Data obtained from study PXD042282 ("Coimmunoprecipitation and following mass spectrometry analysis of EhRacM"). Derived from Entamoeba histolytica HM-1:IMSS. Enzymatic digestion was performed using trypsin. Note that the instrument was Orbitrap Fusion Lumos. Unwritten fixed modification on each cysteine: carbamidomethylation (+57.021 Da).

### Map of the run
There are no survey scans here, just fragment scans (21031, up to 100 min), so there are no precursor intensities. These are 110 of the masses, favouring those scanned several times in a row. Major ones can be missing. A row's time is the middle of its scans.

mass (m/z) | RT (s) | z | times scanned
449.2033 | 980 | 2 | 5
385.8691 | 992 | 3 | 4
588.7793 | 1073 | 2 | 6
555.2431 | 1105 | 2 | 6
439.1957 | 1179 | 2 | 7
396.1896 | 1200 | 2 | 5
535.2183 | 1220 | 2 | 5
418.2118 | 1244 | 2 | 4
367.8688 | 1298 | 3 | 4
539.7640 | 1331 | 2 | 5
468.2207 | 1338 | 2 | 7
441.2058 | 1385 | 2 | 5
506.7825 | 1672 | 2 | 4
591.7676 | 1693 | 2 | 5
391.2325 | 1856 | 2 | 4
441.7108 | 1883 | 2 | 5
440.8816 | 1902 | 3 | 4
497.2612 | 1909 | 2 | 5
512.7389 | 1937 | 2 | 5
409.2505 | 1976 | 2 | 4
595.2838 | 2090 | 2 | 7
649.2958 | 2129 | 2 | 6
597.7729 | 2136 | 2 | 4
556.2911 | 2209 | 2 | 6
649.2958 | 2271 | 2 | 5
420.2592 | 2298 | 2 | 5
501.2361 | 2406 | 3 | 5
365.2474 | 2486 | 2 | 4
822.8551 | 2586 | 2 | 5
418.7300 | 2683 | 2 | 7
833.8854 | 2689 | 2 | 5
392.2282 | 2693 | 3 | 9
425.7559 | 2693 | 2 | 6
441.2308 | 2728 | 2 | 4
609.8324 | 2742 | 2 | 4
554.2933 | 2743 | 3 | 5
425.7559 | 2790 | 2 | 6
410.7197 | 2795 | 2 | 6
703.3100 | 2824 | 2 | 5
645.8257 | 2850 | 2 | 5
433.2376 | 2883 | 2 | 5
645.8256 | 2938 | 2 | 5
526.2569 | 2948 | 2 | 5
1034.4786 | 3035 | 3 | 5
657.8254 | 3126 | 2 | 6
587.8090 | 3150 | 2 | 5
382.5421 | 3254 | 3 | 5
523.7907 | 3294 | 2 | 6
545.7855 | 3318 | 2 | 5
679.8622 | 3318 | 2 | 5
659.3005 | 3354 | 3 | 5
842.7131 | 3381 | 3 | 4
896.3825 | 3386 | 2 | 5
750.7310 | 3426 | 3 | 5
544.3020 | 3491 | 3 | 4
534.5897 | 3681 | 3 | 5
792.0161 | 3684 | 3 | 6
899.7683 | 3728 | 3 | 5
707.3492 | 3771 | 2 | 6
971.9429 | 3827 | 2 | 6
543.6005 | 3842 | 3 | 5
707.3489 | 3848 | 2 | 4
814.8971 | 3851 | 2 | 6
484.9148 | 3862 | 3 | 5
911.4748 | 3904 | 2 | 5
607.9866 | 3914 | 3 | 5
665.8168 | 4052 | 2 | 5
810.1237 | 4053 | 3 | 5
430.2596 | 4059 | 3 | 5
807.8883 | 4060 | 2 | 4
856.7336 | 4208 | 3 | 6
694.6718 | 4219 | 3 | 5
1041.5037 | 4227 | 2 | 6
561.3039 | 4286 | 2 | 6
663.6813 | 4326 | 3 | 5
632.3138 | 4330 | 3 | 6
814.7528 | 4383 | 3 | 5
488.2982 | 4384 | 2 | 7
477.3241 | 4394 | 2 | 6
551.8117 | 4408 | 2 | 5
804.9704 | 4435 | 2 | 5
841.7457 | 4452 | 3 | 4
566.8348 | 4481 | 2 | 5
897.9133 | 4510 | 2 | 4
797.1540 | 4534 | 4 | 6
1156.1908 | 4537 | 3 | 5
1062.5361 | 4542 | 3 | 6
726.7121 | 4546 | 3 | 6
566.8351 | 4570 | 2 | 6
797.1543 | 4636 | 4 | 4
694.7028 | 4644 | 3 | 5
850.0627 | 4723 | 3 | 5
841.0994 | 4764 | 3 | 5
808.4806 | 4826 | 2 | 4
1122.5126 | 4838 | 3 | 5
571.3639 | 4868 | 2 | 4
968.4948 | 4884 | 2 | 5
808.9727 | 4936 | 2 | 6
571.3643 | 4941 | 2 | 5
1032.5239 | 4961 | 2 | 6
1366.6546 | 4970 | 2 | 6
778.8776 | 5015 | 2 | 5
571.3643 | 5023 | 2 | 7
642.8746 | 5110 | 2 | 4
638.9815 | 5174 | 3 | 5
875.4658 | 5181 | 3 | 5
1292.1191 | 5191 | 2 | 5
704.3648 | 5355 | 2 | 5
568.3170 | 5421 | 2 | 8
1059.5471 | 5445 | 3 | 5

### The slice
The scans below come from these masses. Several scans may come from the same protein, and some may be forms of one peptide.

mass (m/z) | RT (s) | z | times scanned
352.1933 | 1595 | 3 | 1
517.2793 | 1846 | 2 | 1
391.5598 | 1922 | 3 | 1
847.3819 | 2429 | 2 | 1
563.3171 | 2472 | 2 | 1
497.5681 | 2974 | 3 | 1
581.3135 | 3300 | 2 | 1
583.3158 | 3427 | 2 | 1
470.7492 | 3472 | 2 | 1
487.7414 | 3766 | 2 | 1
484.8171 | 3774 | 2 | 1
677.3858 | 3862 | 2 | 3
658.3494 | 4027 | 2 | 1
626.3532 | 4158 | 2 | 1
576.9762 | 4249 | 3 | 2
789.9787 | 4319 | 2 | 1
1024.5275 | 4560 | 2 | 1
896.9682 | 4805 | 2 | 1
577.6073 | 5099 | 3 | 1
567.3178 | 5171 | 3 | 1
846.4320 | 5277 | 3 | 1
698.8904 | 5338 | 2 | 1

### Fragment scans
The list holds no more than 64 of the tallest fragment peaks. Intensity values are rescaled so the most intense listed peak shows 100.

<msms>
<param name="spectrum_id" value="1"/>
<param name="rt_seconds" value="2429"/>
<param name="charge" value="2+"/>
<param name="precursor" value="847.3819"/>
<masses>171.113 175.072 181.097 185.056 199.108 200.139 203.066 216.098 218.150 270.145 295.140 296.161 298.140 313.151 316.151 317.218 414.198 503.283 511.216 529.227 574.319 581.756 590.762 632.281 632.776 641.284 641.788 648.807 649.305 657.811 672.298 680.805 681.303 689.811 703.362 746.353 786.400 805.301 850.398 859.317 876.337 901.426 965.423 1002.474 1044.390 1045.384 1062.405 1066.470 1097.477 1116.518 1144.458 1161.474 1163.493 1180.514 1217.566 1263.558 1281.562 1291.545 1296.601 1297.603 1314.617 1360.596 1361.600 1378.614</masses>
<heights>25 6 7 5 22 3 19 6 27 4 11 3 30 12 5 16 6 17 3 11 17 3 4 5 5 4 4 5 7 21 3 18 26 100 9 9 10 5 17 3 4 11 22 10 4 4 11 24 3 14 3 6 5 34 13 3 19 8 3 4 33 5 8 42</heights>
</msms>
Candidate: DSLPTNTDM(ox)EAGEVAK
Match probability: 99%
Fragment assignments: 689.811 is y13^2, 1378.614 is y13, 1180.514 is y11, 1314.617 is y13-64, 298.140 is b3-18, 218.150 is y2, 681.303 is y13-17^2, 171.113 is int. VA, 1066.470 is y10, 965.423 is y9, 199.108 is int. PT, 657.811 is y13-64^2, 1281.562 is y12, 203.066 is b2, 680.805 is y13-18^2, 503.283 is y5, 850.398 is y8, 574.319 is y6, 317.218 is y3, 1116.518 is y11-64, 1217.566 is y12-64, 313.151 is int. PTN, 295.140 is int. PTN-18, 529.227 is int. PTNTD, 901.426 is y9-64, 786.400 is y8-64, 1002.474 is y10-64, 703.362 is y7, 746.353 is y14^2, 1361.600 is y13-17, 181.097 is int. PT-18, 414.198 is int. PTNT, 175.072 is a2, 216.098 is int. TN, 632.281 is y12-18^2, 632.776 is y12-17^2, 1360.596 is y13-18, 1163.493 is y11-17, 185.056 is b2-18, 316.151 is b3, 590.762 is y11^2, 641.788 is y12^2+i, 641.284 is y12^2, 581.756 is y11-18^2, 1263.558 is y12-18, 200.139 is y2-18

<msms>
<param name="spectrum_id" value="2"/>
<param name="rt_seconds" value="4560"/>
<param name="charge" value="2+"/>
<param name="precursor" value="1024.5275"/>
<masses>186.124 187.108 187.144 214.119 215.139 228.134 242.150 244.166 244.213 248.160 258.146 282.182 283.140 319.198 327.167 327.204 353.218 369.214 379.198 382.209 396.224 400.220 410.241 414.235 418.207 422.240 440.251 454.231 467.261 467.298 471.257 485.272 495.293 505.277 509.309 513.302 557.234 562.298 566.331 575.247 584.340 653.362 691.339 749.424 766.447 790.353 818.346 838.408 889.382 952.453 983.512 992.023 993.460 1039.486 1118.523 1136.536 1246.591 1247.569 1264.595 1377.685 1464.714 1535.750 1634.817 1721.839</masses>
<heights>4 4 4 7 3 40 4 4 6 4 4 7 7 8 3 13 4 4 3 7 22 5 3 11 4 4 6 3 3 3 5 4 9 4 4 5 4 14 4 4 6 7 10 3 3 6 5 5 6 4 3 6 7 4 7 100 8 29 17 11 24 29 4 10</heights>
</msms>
Candidate: INVSVASLQPSNFEGWATK
Match probability: 99%
Fragment assignments: 1136.536 is y10, 228.134 is b2, 1247.569 is y11-17, 1535.750 is y14, 1464.714 is y13, 396.224 is b4-18, 1264.595 is y11, 562.298 is y5, 327.204 is b3, 414.235 is b4, 1377.685 is y12, 691.339 is y6, 1721.839 is y16, 495.293 is b5-18, 1246.591 is y11-18, 319.198 is y3, 653.362 is b7-18, 1118.523 is y10-18, 214.119 is int. NV, 584.340 is b6, 513.302 is b5, 838.408 is y7, 400.220 is int. NVSV, 505.277 is y4, 186.124 is int. NV-28, 248.160 is y2, 1634.817 is y15, 566.331 is b6-18, 242.150 is int. LQ, 1039.486 is y9, 952.453 is y8, 258.146 is int. SVA, 575.247 is int. PSNFE, 187.108 is int. VS, 766.447 is b8-18

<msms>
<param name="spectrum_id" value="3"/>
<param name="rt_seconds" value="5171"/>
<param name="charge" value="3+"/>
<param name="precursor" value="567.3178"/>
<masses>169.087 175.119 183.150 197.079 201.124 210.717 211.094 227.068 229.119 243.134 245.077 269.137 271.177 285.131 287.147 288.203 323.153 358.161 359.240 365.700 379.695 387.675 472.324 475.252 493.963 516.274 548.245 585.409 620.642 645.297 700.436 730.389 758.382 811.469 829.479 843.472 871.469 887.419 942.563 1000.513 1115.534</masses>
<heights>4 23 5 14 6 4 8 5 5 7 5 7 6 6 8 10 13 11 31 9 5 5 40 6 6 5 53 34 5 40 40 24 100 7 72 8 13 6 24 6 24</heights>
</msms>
Candidate: FREDPLIEDLLALR
Match probability: 99%
Fragment assignments: 758.382 is b6, 829.479 is y7, 548.245 is b4, 700.436 is y6, 472.324 is y4, 645.297 is b5, 585.409 is y5, 359.240 is y3, 730.389 is a6, 942.563 is y8, 1115.534 is b9, 175.119 is y1, 323.153 is b5^2, 871.469 is b7, 358.161 is int. IED, 288.203 is y2, 843.472 is a7, 287.147 is b2-17, 243.134 is int. IE, 811.469 is y7-18, 201.124 is int. DL-28, 271.177 is y2-17, 1000.513 is b8, 245.077 is int. ED, 229.119 is int. DL, 227.068 is int. ED-18, 379.695 is b6^2

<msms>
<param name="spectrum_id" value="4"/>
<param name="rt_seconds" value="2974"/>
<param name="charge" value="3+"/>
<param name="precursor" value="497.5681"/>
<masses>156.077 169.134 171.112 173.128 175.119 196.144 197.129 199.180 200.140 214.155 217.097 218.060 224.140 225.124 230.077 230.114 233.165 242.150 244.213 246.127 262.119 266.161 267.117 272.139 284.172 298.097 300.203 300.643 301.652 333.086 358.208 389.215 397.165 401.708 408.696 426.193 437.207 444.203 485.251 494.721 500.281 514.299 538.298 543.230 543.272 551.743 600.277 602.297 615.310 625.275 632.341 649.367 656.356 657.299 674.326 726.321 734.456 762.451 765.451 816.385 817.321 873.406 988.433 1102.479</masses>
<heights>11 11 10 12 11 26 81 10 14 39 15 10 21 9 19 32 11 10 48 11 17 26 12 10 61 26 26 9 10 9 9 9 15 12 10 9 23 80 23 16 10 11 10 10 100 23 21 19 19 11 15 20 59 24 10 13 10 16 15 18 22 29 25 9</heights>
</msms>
Candidate: QLFNDGCIVCHK
Match probability: 99%
Fragment assignments: 543.272 is y4, 444.203 is y3, 284.172 is y2, 656.356 is y5, 214.155 is a2, 873.406 is y7, 298.097 is int. CH, 266.161 is y2-18, 988.433 is y8, 657.299 is b6-18, 437.207 is y7^2, 551.743 is y9^2, 485.251 is b4-18, 600.277 is b5-18, 224.140 is b2-18, 230.077 is int. ND, 816.385 is y6, 262.119 is int. FN, 494.721 is y8^2, 397.165 is int. VCH, 625.275 is y10^2, 408.696 is y6^2, 272.139 is y4^2, 218.060 is int. GC, 242.150 is b2, 543.230 is y9-17^2, 1102.479 is y9, 389.215 is b3, 333.086 is int. DGC, 225.124 is b2-17, 426.193 is y3-18

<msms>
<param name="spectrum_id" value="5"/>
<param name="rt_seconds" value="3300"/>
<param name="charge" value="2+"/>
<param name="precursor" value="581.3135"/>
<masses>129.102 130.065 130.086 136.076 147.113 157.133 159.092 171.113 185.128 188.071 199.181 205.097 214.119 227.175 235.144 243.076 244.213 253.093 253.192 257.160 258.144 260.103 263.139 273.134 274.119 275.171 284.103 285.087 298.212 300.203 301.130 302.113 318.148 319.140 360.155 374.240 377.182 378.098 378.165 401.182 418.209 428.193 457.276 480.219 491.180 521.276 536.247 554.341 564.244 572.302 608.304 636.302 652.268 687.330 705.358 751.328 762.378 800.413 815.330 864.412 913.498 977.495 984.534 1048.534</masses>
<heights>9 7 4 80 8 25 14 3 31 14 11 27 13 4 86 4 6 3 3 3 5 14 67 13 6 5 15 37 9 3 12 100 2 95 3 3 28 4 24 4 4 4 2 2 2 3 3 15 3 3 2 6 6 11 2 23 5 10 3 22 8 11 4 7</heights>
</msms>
Candidate: LALLDDM(ox)VQK
Match probability: 99%
Fragment assignments: 185.128 is b2, 157.133 is a2, 751.328 is y6, 864.412 is y7, 687.330 is y6-64, 977.495 is y8, 800.413 is y7-64, 129.102 is y1-18, 298.212 is b3, 913.498 is y8-64, 147.113 is y1, 1048.534 is y9, 636.302 is y5, 275.171 is y2, 258.144 is y2-17, 984.534 is y9-64, 130.086 is y1-17, 572.302 is parent-18^2, 257.160 is y2-18, 521.276 is y4, 374.240 is y3, 457.276 is y4-64
Likely interfering peptide: DHAGVGDYYGPFDAQK, 3+, precursor 580.59. Ions: 253.093 is b2, 480.219 is b5, 608.304 is y5, 652.268 is b7, 705.358 is y6, 762.378 is y7, 815.330 is b8

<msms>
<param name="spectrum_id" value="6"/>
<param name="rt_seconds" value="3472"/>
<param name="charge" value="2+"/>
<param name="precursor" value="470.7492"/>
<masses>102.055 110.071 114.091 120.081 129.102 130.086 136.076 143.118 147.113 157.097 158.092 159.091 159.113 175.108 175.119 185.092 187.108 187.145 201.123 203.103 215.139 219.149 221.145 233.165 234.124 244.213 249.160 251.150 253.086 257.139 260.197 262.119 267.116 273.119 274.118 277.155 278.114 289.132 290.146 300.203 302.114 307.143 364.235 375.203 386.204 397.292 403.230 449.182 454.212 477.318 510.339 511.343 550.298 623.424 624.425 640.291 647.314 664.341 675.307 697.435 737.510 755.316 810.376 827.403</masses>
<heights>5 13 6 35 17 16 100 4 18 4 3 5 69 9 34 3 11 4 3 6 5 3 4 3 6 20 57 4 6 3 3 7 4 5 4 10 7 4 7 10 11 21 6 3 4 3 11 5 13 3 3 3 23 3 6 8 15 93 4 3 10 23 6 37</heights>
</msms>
Candidate: LYNFIDR
Match probability: 99%
Fragment assignments: 136.076 is immonium Y, 664.341 is y5, 249.160 is a2, 827.403 is y6, 120.081 is immonium F, 175.119 is y1, 550.298 is y4, 647.314 is y5-17, 403.230 is y3, 277.155 is b2, 290.146 is y2, 278.114 is int. YN, 262.119 is int. NF, 810.376 is y6-17, 234.124 is int. NF-28, 273.119 is y2-17, 386.204 is y3-17, 375.203 is int. NFI, 158.092 is y1-17

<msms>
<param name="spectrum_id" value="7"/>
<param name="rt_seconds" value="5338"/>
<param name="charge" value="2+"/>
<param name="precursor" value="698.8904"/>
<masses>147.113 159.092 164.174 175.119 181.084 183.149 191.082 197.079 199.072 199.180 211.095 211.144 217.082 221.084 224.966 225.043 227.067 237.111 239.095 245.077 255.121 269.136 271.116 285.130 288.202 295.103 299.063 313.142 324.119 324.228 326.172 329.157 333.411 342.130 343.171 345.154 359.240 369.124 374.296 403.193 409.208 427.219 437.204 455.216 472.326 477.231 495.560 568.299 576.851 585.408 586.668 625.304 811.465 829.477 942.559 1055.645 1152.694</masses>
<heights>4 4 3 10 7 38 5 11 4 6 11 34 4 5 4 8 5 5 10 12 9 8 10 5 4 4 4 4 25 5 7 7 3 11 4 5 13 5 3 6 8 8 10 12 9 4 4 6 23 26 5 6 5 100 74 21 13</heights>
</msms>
Against scan 3, the neutral mass is about 303.17 Da lighter. Recurring here: scan 3's y1, y2, y3, y4, y5, y7 and y8. Shifted by that mass: scan 3's b4 to 245.077 (b2 here), b5 to 342.130 (b3 here), b6 to 455.216 (b4 here), b7 to 568.299 (b5 here).
Candidate: EDPLIEDLLALR
Match probability: 99%
Fragment assignments: 829.477 is y7, 942.559 is y8, 183.149 is int. PL-28, 211.144 is int. PL, 585.408 is y5, 324.119 is b3-18, 576.851 is y10^2, 1055.645 is y9, 359.240 is y3, 1152.694 is y10, 455.216 is b4, 245.077 is b2, 342.130 is b3, 175.119 is y1, 437.204 is b4-18, 472.326 is y4, 427.219 is a4, 326.172 is int. DPL, 568.299 is b5, 811.465 is y7-18, 324.228 is int. PLI, 227.067 is b2-18, 217.082 is a2, 288.202 is y2

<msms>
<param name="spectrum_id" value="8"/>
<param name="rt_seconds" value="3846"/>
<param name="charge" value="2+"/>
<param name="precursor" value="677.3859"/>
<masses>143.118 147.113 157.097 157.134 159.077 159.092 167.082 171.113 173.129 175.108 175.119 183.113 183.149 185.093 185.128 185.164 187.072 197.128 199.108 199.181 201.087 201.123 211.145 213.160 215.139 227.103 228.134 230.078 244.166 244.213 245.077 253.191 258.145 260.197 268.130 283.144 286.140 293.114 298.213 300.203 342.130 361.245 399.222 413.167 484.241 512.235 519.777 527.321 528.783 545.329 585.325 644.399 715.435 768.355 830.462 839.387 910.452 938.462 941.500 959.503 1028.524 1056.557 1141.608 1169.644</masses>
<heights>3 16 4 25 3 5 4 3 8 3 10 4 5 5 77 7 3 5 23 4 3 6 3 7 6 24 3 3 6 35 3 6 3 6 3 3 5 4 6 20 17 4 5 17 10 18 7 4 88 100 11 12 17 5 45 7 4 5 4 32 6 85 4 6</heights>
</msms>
Candidate: LALPEDAVPSTLK
Match probability: 99%
Fragment assignments: 545.329 is y5, 528.783 is y10^2, 1056.557 is y10, 185.128 is b2, 830.462 is y8, 959.503 is y9, 157.134 is a2, 227.103 is int. PE, 199.108 is int. PE-28, 512.235 is int. PEDAV, 413.167 is int. PEDA, 342.130 is int. PED, 715.435 is y7, 147.113 is y1, 644.399 is y6, 585.325 is y11^2, 519.777 is y10-18^2, 260.197 is y2, 215.139 is int. TL, 298.213 is b3, 1169.644 is y11, 185.093 is int. PS, 183.149 is int. LP-28, 286.140 is int. DAV, 197.128 is int. VP, 399.222 is int. PSTL, 527.321 is y5-18, 157.097 is int. PS-28, 167.082 is int. PS-18, 361.245 is y3, 941.500 is y9-18, 211.145 is int. LP, 171.113 is int. AV, 143.118 is int. AV-28, 245.077 is int. ED, 187.072 is int. DA, 159.077 is int. DA-28

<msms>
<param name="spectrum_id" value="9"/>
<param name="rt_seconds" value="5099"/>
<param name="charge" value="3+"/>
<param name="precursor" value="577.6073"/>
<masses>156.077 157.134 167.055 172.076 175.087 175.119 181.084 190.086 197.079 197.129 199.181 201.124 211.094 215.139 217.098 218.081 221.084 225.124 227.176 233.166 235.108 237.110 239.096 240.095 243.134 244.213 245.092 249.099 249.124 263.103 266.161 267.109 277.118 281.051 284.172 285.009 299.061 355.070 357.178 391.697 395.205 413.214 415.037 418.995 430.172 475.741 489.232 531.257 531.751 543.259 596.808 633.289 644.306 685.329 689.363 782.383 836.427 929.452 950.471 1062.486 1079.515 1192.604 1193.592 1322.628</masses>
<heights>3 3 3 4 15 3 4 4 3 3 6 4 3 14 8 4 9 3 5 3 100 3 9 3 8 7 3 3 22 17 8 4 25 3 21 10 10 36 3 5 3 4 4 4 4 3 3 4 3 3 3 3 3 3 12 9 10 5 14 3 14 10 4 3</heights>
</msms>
Candidate: DFFELENFIYEHK
Match probability: 99%
Fragment assignments: 235.108 is a2, 277.118 is int. FE, 249.124 is int. FE-28, 284.172 is y2, 263.103 is b2, 950.471 is y7, 1079.515 is y8, 215.139 is int. EL-28, 689.363 is y5, 836.427 is y6, 1192.604 is y9, 243.134 is int. EL, 266.161 is y2-18, 413.214 is y3, 531.257 is y8-18^2, 267.109 is int. EH, 430.172 is int. YEH, 245.092 is b2-18, 395.205 is y3-18, 531.751 is y8-17^2, 357.178 is int. LEN, 596.808 is y9^2, 225.124 is int. EL-18, 1062.486 is y8-17, 249.099 is int. EH-18, 475.741 is y7^2, 543.259 is int. IYEH

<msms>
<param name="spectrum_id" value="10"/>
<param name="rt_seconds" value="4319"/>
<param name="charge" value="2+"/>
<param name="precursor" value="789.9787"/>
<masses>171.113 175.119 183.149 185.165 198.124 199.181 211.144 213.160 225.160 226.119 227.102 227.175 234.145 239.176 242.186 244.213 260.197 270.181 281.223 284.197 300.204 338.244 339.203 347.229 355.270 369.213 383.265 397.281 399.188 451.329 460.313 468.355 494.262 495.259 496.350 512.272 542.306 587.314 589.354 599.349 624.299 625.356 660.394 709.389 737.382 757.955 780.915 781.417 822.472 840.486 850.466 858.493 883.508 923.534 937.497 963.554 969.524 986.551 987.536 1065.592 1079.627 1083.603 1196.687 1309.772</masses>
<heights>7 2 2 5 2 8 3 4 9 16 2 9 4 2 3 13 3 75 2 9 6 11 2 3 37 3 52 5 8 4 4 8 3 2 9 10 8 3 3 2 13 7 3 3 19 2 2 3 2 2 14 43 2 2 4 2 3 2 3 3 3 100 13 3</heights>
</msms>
Candidate: LGVIIPQPTAEIISK
Match probability: 99%
Fragment assignments: 1083.603 is y10, 270.181 is b3, 383.265 is b4, 858.493 is y8, 355.270 is a4, 226.119 is int. PQ, 624.299 is int. PQPTAE, 1196.687 is y11, 512.272 is int. PTAEI, 227.175 is int. II, 496.350 is b5, 199.181 is int. II-28, 542.306 is y10^2, 468.355 is a5, 399.188 is int. PTAE, 625.356 is int. PTAEII, 171.113 is b2, 185.165 is int. VI-28, 234.145 is y2, 460.313 is y4, 213.160 is int. VI, 1309.772 is y12, 242.186 is a3, 1065.592 is y10-18, 660.394 is y6, 211.144 is int. IP, 969.524 is y9-17, 589.354 is y5, 347.229 is y3, 986.551 is y9, 840.486 is y8-18, 495.259 is int. PQPTA, 183.149 is int. IP-28, 198.124 is int. PQ-28, 339.203 is int. IPQ

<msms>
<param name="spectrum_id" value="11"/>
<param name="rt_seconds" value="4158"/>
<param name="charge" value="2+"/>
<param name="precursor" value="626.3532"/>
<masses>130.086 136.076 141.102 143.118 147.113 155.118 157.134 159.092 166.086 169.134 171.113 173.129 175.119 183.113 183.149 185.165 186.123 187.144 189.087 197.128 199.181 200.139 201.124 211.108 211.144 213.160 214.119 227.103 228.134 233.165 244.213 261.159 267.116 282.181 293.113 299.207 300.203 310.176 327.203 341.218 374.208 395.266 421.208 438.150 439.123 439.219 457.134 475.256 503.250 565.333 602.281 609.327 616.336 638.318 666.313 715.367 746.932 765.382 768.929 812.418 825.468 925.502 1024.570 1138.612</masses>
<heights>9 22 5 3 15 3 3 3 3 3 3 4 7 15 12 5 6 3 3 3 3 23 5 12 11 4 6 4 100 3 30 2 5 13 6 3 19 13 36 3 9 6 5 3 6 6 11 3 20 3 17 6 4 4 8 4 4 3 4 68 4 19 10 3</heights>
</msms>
Candidate: LNVLPIYEYK
Match probability: 99%
Fragment assignments: 228.134 is b2, 812.418 is y6, 327.203 is b3, 200.139 is a2, 136.076 is immonium Y, 503.250 is int. PIYE, 925.502 is y7, 602.281 is y4, 147.113 is y1, 310.176 is y2, 183.149 is int. LP-28, 211.108 is b2-17, 211.144 is int. LP, 1024.570 is y8, 130.086 is y1-17, 374.208 is int. PIY, 666.313 is int. PIYEY, 186.123 is int. NV-28, 214.119 is int. NV, 439.219 is y3, 293.113 is int. YE, 421.208 is y3-18, 185.165 is int. VL-28, 213.160 is int. VL, 715.367 is y5, 299.207 is a3, 1138.612 is y9

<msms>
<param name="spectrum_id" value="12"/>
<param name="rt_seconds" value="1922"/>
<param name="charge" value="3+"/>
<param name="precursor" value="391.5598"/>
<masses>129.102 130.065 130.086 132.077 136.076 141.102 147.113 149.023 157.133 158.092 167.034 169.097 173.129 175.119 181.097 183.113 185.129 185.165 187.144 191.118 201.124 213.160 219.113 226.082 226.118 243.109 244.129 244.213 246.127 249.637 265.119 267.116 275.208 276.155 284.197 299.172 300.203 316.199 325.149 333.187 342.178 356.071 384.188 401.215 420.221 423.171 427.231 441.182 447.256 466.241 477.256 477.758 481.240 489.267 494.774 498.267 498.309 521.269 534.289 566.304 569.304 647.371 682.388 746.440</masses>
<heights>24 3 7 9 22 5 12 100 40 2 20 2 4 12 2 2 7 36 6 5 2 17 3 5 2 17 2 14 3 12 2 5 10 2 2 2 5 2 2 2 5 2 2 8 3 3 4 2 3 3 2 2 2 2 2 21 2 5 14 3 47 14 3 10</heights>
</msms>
Candidate: AINQVLSGDKK
Match probability: 99%
Fragment assignments: 157.133 is a2, 129.102 is y1-18, 534.289 is y5, 647.371 is y6, 147.113 is y1, 746.440 is y7, 275.208 is y2, 130.086 is y1-17, 185.129 is b2, 342.178 is int. NQV, 427.231 is b4, 447.256 is y4, 494.774 is y9^2, 299.172 is b3
Likely interfering peptide: VIAPPER, 2+, precursor 391.23. Ions: 175.119 is y1, 213.160 is b2, 284.197 is b3, 401.215 is y3, 498.267 is y4, 569.304 is y5, 682.388 is y6

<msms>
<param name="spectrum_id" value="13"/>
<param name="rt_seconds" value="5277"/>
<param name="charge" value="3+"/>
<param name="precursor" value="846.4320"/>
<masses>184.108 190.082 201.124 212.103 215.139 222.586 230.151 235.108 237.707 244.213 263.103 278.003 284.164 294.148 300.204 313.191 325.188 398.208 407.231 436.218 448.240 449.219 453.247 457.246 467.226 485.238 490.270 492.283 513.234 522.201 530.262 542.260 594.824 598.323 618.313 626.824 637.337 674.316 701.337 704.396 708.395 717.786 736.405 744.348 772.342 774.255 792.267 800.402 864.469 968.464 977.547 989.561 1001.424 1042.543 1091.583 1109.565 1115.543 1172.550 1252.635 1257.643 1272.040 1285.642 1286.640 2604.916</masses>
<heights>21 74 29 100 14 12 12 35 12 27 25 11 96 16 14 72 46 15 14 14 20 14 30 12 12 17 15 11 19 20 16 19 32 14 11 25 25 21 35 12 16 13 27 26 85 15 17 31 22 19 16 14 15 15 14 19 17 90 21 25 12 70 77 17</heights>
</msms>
Candidate: DFVCLHPVFGIPNLQVFM(ox)LM(ox)K
Match probability: 99%
Fragment assignments: 1172.550 is b10, 772.342 is b6, 1286.640 is b11+i, 1285.642 is b11, 325.188 is int. IPN, 701.337 is y5, 235.108 is a2, 594.824 is y10-64^2, 800.402 is y6, 453.247 is int. PNLQ, 736.405 is y6-64, 744.348 is a6, 626.824 is y10^2, 637.337 is y5-64, 263.103 is b2, 1257.643 is a11, 864.469 is y7-64, 1252.635 is y10, 522.201 is b4, 968.464 is b8, 1115.543 is b9, 294.148 is y2, 977.547 is y8-64, 490.270 is y4-64, 407.231 is y3, 1091.583 is y9-64, 230.151 is y2-64, 618.313 is y10-17^2

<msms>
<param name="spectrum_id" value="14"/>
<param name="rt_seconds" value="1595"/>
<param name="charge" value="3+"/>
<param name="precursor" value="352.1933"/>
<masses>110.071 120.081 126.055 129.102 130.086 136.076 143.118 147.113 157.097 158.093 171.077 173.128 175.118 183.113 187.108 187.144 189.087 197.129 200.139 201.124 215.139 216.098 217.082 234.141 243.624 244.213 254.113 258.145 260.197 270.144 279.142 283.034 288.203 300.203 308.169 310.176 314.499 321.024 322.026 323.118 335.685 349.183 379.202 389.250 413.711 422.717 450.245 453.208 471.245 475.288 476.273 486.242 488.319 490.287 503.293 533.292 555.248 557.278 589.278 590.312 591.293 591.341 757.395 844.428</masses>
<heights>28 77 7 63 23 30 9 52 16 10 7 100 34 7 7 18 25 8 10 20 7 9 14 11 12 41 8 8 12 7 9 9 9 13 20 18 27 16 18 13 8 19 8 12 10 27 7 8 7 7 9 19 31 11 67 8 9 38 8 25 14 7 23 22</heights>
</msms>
Candidate: LPSSIAHSSR
Match probability: 99%
Fragment assignments: 557.278 is y5, 175.118 is y1, 110.071 is immonium H, 422.717 is y8^2, 314.499 is y9^3, 757.395 is y7, 844.428 is y8, 349.183 is y3, 486.242 is y4, 243.624 is y4^2, 413.711 is y8-18^2, 158.093 is y1-17, 279.142 is y5^2, 379.202 is y7^2, 335.685 is y6^2, 471.245 is y9^2

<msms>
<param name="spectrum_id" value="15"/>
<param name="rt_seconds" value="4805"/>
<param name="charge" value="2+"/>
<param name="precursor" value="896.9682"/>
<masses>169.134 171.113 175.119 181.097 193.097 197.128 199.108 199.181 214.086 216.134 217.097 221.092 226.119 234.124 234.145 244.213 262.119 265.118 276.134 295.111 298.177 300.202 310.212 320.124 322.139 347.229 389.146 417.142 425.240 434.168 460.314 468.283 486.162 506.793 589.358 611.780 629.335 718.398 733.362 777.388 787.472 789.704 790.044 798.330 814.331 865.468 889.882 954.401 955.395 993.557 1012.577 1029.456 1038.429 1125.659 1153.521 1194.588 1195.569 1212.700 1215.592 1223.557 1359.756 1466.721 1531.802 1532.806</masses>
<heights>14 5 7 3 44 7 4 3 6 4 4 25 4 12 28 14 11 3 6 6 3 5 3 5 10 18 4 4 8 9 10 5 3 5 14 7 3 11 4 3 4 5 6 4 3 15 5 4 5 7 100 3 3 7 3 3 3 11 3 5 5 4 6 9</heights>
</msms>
Candidate: NFGDFSIPQTGEVLLR
Match probability: 90%
Fragment assignments: 1012.577 is y9, 234.124 is a2, 1212.700 is y11, 262.119 is b2, 1532.806 is y14+i, 434.168 is b4, 1125.659 is y10, 175.119 is y1, 1531.802 is y14, 1359.756 is y12, 320.124 is int. FGD, 506.793 is y9^2, 417.142 is b4-17, 787.472 is y7, 298.177 is int. SIP

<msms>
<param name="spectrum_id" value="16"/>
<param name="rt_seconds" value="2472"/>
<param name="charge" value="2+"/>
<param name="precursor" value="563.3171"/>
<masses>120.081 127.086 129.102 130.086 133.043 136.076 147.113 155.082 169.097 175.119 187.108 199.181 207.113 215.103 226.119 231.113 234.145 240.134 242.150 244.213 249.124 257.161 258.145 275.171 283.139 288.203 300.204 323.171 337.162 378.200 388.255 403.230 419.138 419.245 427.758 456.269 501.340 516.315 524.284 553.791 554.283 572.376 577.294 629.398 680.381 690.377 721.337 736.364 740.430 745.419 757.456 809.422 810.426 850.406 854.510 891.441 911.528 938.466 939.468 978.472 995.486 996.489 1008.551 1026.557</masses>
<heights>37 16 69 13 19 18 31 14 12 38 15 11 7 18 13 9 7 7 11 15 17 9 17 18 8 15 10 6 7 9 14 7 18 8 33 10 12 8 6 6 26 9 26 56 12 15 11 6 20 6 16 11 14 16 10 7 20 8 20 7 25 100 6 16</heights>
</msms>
Candidate: VDGPQGALIQK
Match probability: 99%
Fragment assignments: 129.102 is y1-18, 629.398 is y6, 427.758 is y8^2, 147.113 is y1, 740.430 is y7-17, 911.528 is y9, 215.103 is b2, 275.171 is y2, 258.145 is y2-17, 757.456 is y7, 1026.557 is y10, 187.108 is a2, 388.255 is y3, 130.086 is y1-17, 501.340 is y4, 242.150 is int. GAL, 854.510 is y8, 456.269 is y9^2, 257.161 is y2-18, 572.376 is y5, 419.245 is y8-17^2, 283.139 is int. GPQ, 1008.551 is y10-18

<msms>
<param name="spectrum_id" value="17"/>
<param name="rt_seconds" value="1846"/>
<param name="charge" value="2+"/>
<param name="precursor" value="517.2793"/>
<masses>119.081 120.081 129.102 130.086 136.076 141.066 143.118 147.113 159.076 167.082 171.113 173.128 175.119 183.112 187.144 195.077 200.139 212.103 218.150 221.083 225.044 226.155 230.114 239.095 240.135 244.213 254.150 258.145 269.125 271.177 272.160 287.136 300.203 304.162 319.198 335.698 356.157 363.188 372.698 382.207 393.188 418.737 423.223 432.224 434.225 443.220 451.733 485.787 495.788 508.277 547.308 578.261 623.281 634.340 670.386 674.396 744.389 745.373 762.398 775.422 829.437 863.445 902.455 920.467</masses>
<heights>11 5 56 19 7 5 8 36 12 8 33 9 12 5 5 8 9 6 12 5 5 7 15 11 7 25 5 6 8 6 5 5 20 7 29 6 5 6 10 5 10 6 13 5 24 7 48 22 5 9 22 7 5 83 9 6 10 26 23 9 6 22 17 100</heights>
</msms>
Candidate: IGTQSIDTAK
Match probability: 99%
Fragment assignments: 920.467 is y9, 634.340 is y6, 129.102 is y1-18, 451.733 is y9-18^2, 147.113 is y1, 171.113 is b2, 319.198 is y3, 745.373 is y7-17, 434.225 is y4, 762.398 is y7, 863.445 is y8, 547.308 is y5, 130.086 is y1-17, 902.455 is y9-18, 230.114 is int. TQ, 423.223 is y8-18^2, 159.076 is int. GT, 218.150 is y2, 744.389 is y7-18, 372.698 is y7-18^2, 508.277 is parent-18^2, 200.139 is y2-18, 143.118 is a2, 269.125 is int. GTQ-18, 212.103 is int. TQ-18, 141.066 is int. GT-18, 272.160 is b3, 382.207 is b4-18, 287.136 is int. GTQ, 254.150 is b3-18, 432.224 is y8^2

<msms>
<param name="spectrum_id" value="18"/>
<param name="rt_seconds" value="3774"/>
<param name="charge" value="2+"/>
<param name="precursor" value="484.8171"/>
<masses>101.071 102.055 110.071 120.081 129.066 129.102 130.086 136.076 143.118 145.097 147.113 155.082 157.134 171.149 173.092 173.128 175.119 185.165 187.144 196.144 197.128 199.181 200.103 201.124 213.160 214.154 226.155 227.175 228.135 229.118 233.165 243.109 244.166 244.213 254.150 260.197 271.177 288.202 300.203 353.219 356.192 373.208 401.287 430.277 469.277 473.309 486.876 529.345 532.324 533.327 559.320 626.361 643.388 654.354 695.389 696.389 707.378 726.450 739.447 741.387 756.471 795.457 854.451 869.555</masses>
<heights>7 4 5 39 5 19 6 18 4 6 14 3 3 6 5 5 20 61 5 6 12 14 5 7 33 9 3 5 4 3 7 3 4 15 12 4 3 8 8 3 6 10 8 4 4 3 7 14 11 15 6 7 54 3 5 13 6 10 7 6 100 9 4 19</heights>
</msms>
Candidate: VLLNQIIR
Match probability: 99%
Fragment assignments: 756.471 is y6, 185.165 is a2, 643.388 is y5, 213.160 is b2, 175.119 is y1, 869.555 is y7, 199.181 is int. LL-28, 529.345 is y4, 288.202 is y2, 401.287 is y3, 739.447 is y6-17, 101.071 is immonium Q, 626.361 is y5-17, 356.192 is int. LNQ, 227.175 is int. LL, 228.135 is int. LN, 469.277 is int. LLNQ, 271.177 is y2-17, 243.109 is int. NQ

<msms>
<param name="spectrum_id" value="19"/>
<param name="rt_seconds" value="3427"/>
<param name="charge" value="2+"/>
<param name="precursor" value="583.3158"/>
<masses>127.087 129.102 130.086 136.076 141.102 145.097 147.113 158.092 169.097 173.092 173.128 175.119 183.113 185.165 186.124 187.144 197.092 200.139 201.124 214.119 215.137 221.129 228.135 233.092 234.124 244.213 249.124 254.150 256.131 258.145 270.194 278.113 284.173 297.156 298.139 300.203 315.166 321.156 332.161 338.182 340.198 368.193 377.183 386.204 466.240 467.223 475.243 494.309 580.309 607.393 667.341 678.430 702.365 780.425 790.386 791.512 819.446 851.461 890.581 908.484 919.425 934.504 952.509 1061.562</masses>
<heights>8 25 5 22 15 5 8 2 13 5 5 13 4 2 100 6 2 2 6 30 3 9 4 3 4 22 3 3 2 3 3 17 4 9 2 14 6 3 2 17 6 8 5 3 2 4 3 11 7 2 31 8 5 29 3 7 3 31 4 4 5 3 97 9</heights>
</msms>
Candidate: NVTALSLEYR
Match probability: 99%
Fragment assignments: 186.124 is a2, 952.509 is y8, 667.341 is y5, 851.461 is y7, 214.119 is b2, 780.425 is y6, 136.076 is immonium Y, 338.182 is y2, 175.119 is y1, 297.156 is b3-18, 368.193 is b4-18, 580.309 is y4, 201.124 is int. VT, 315.166 is b3, 145.097 is int. TA-28, 173.128 is int. VT-28, 173.092 is int. TA, 183.113 is int. VT-18, 467.223 is y3, 934.504 is y8-18, 321.156 is y2-17, 386.204 is b4, 158.092 is y1-17, 197.092 is b2-17, 298.139 is b3-17

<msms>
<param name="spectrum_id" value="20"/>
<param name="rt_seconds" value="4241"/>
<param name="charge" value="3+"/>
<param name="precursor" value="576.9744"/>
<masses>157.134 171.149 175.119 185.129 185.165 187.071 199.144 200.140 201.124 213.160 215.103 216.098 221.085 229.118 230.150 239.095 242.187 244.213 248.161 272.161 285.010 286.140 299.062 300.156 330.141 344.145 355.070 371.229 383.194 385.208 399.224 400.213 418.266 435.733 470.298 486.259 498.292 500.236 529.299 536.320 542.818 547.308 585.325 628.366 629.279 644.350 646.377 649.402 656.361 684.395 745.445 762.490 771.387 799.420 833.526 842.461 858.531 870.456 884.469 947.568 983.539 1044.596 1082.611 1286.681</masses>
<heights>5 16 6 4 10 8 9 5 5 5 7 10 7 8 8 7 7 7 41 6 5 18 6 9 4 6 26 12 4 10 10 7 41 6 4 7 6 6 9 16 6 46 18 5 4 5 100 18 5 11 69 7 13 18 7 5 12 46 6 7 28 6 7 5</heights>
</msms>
Candidate: TNNISDHNALLTIFR
Match probability: 90%
Fragment assignments: 649.402 is y5, 536.320 is y4, 216.098 is b2, 833.526 is y7, 762.490 is y6, 947.568 is y8, 175.119 is y1, 542.818 is y9^2, 1286.681 is y11, 330.141 is b3
Likely interfering peptide: LKEDVVDALVVEGITK, 3+, precursor 576.67. Ions: 242.187 is b2, 248.161 is y2, 371.229 is b3, 418.266 is y4, 486.259 is b4, 547.308 is y5, 585.325 is b5, 646.377 is y6, 684.395 is b6, 745.445 is y7, 799.420 is b7, 858.531 is y8, 870.456 is b8, 983.539 is b9, 1044.596 is y10, 1082.611 is b10

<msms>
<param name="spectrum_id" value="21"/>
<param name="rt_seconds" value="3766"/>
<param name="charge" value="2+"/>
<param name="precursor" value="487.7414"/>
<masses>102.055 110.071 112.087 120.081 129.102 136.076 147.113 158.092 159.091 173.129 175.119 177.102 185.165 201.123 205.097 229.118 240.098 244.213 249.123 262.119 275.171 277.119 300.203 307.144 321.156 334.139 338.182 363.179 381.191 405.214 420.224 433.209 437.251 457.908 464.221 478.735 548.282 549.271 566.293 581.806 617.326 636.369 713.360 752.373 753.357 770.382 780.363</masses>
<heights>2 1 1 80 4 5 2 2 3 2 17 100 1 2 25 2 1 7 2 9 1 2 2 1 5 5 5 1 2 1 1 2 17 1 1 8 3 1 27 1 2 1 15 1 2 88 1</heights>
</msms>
Candidate: GFGFEVYR
Match probability: 99%
Fragment assignments: 177.102 is a2, 770.382 is y6, 120.081 is immonium F, 566.293 is y4, 205.097 is b2, 437.251 is y3, 175.119 is y1, 713.360 is y5, 262.119 is b3, 478.735 is parent-18^2, 334.139 is int. GFE, 321.156 is y2-17, 338.182 is y2, 136.076 is immonium Y, 548.282 is y4-18, 158.092 is y1-17, 201.123 is int. EV-28, 249.123 is int. FE-28, 102.055 is immonium E, 433.209 is int. GFEV, 753.357 is y6-17, 229.118 is int. EV, 277.119 is int. FE, 112.087 is immonium R-17, 420.224 is y3-17, 752.373 is y6-18, 549.271 is y4-17

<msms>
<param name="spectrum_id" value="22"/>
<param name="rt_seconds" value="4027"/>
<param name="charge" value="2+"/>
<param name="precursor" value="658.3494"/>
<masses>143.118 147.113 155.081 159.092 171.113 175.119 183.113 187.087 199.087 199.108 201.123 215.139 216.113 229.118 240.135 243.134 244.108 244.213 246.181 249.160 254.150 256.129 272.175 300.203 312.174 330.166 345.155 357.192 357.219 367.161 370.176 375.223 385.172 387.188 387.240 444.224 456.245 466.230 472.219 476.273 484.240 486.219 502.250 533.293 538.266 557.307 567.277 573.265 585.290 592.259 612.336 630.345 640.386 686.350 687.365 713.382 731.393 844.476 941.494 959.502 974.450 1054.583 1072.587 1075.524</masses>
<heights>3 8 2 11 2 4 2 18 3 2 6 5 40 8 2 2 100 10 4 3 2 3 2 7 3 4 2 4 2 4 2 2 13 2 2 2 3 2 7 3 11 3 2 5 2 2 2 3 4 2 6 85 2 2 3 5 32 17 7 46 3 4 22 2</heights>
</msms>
Candidate: GWIDLTPGTEVK
Match probability: 99%
Fragment assignments: 244.108 is b2, 630.345 is y6, 959.502 is y9, 216.113 is a2, 731.393 is y7, 1072.587 is y10, 844.476 is y8, 385.172 is int. PGTE, 159.092 is immonium W, 484.240 is int. PGTEV, 229.118 is int. ID, 147.113 is y1, 472.219 is b4, 941.494 is y9-18, 612.336 is y6-18, 201.123 is int. ID-28, 215.139 is int. LT, 713.382 is y7-18, 533.293 is y5, 246.181 is y2, 357.192 is b3, 330.166 is int. DLT, 1054.583 is y10-18, 476.273 is y4, 256.129 is int. TPG, 171.113 is int. TP-28, 444.224 is a4, 375.223 is y3, 199.108 is int. TP, 155.081 is int. PG, 686.350 is b6, 387.188 is int. GTEV

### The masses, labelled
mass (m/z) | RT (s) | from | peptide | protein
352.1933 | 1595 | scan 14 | LPSSIAHSSR | Uncharacterized protein (B1N405)
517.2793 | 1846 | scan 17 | IGTQSIDTAK | PH domain-containing protein (C4M2H1)
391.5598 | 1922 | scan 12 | AINQVLSGDKK | PH domain-containing protein (C4M2H1)
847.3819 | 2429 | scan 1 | DSLPTNTDM(ox)EAGEVAK | PH domain-containing protein (C4M2H1)
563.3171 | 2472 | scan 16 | VDGPQGALIQK | PH domain-containing protein (C4M2H1)
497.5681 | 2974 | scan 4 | QLFNDGCIVCHK | 40S ribosomal protein S10, putative (C4LVC0)
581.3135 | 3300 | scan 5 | LALLDDM(ox)VQK | Uncharacterized protein (B1N405)
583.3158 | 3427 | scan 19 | NVTALSLEYR | Uncharacterized protein (C4LU61)
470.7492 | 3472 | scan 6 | LYNFIDR | Uncharacterized protein (C4LU61)
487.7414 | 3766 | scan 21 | GFGFEVYR | PH domain-containing protein (C4M2H1)
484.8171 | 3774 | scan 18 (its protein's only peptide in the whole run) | VLLNQIIR | Zinc finger domain containing protein (C4MBH5) (rests on one peptide)
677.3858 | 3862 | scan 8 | LALPEDAVPSTLK | 40S ribosomal protein S10, putative (C4LVC0)
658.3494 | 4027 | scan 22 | GWIDLTPGTEVK | PH domain-containing protein (C4M2H1)
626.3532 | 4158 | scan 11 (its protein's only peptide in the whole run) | LNVLPIYEYK | Protein kinase domain containing protein (C4M640) (rests on one peptide)
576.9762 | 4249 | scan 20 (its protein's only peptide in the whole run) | TNNISDHNALLTIFR | Serine/threonine-protein kinase, putative (C4LSZ0) (rests on one peptide)
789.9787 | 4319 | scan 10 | LGVIIPQPTAEIISK | PH domain-containing protein (C4M2H1)
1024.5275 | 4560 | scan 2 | INVSVASLQPSNFEGWATK | PH domain-containing protein (C4M2H1)
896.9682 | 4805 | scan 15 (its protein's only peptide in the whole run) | NFGDFSIPQTGEVLLR | WW domain-containing protein (C4LT54) (rests on one peptide)
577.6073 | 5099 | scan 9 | DFFELENFIYEHK | Uncharacterized protein (C4LU61)
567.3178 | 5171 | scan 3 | FREDPLIEDLLALR | Uncharacterized protein (B1N405)
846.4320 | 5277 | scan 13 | DFVCLHPVFGIPNLQVFM(ox)LM(ox)K | 40S ribosomal protein S10, putative (C4LVC0)
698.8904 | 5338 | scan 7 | EDPLIEDLLALR | Uncharacterized protein (B1N405)

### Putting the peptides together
- Scans 1, 2, 10, 12, 16, 17, 21 and 22: 8 peptides of PH domain-containing protein (EHI_040420, C4M2H1). These scans cover residues 5-23, 56-67, 109-119, 203-212, 235-250, 266-276, 437-451 and 485-492 of its 509 residues.
- Scans 3, 5, 7 and 14: 4 peptides of Uncharacterized protein (EHI_088060, B1N405). These scans cover residues 80-89, 105-118 and 130-139 of its 150 residues.
- Scans 4, 8 and 13: 3 peptides of 40S ribosomal protein S10, putative (EHI_197030, C4LVC0). These scans cover residues 14-46 and 79-91 of its 127 residues.
- Scans 6, 9 and 19: 3 peptides of Uncharacterized protein (EHI_068710, C4LU61). These scans cover residues 41-50, 83-95 and 142-148 of its 260 residues.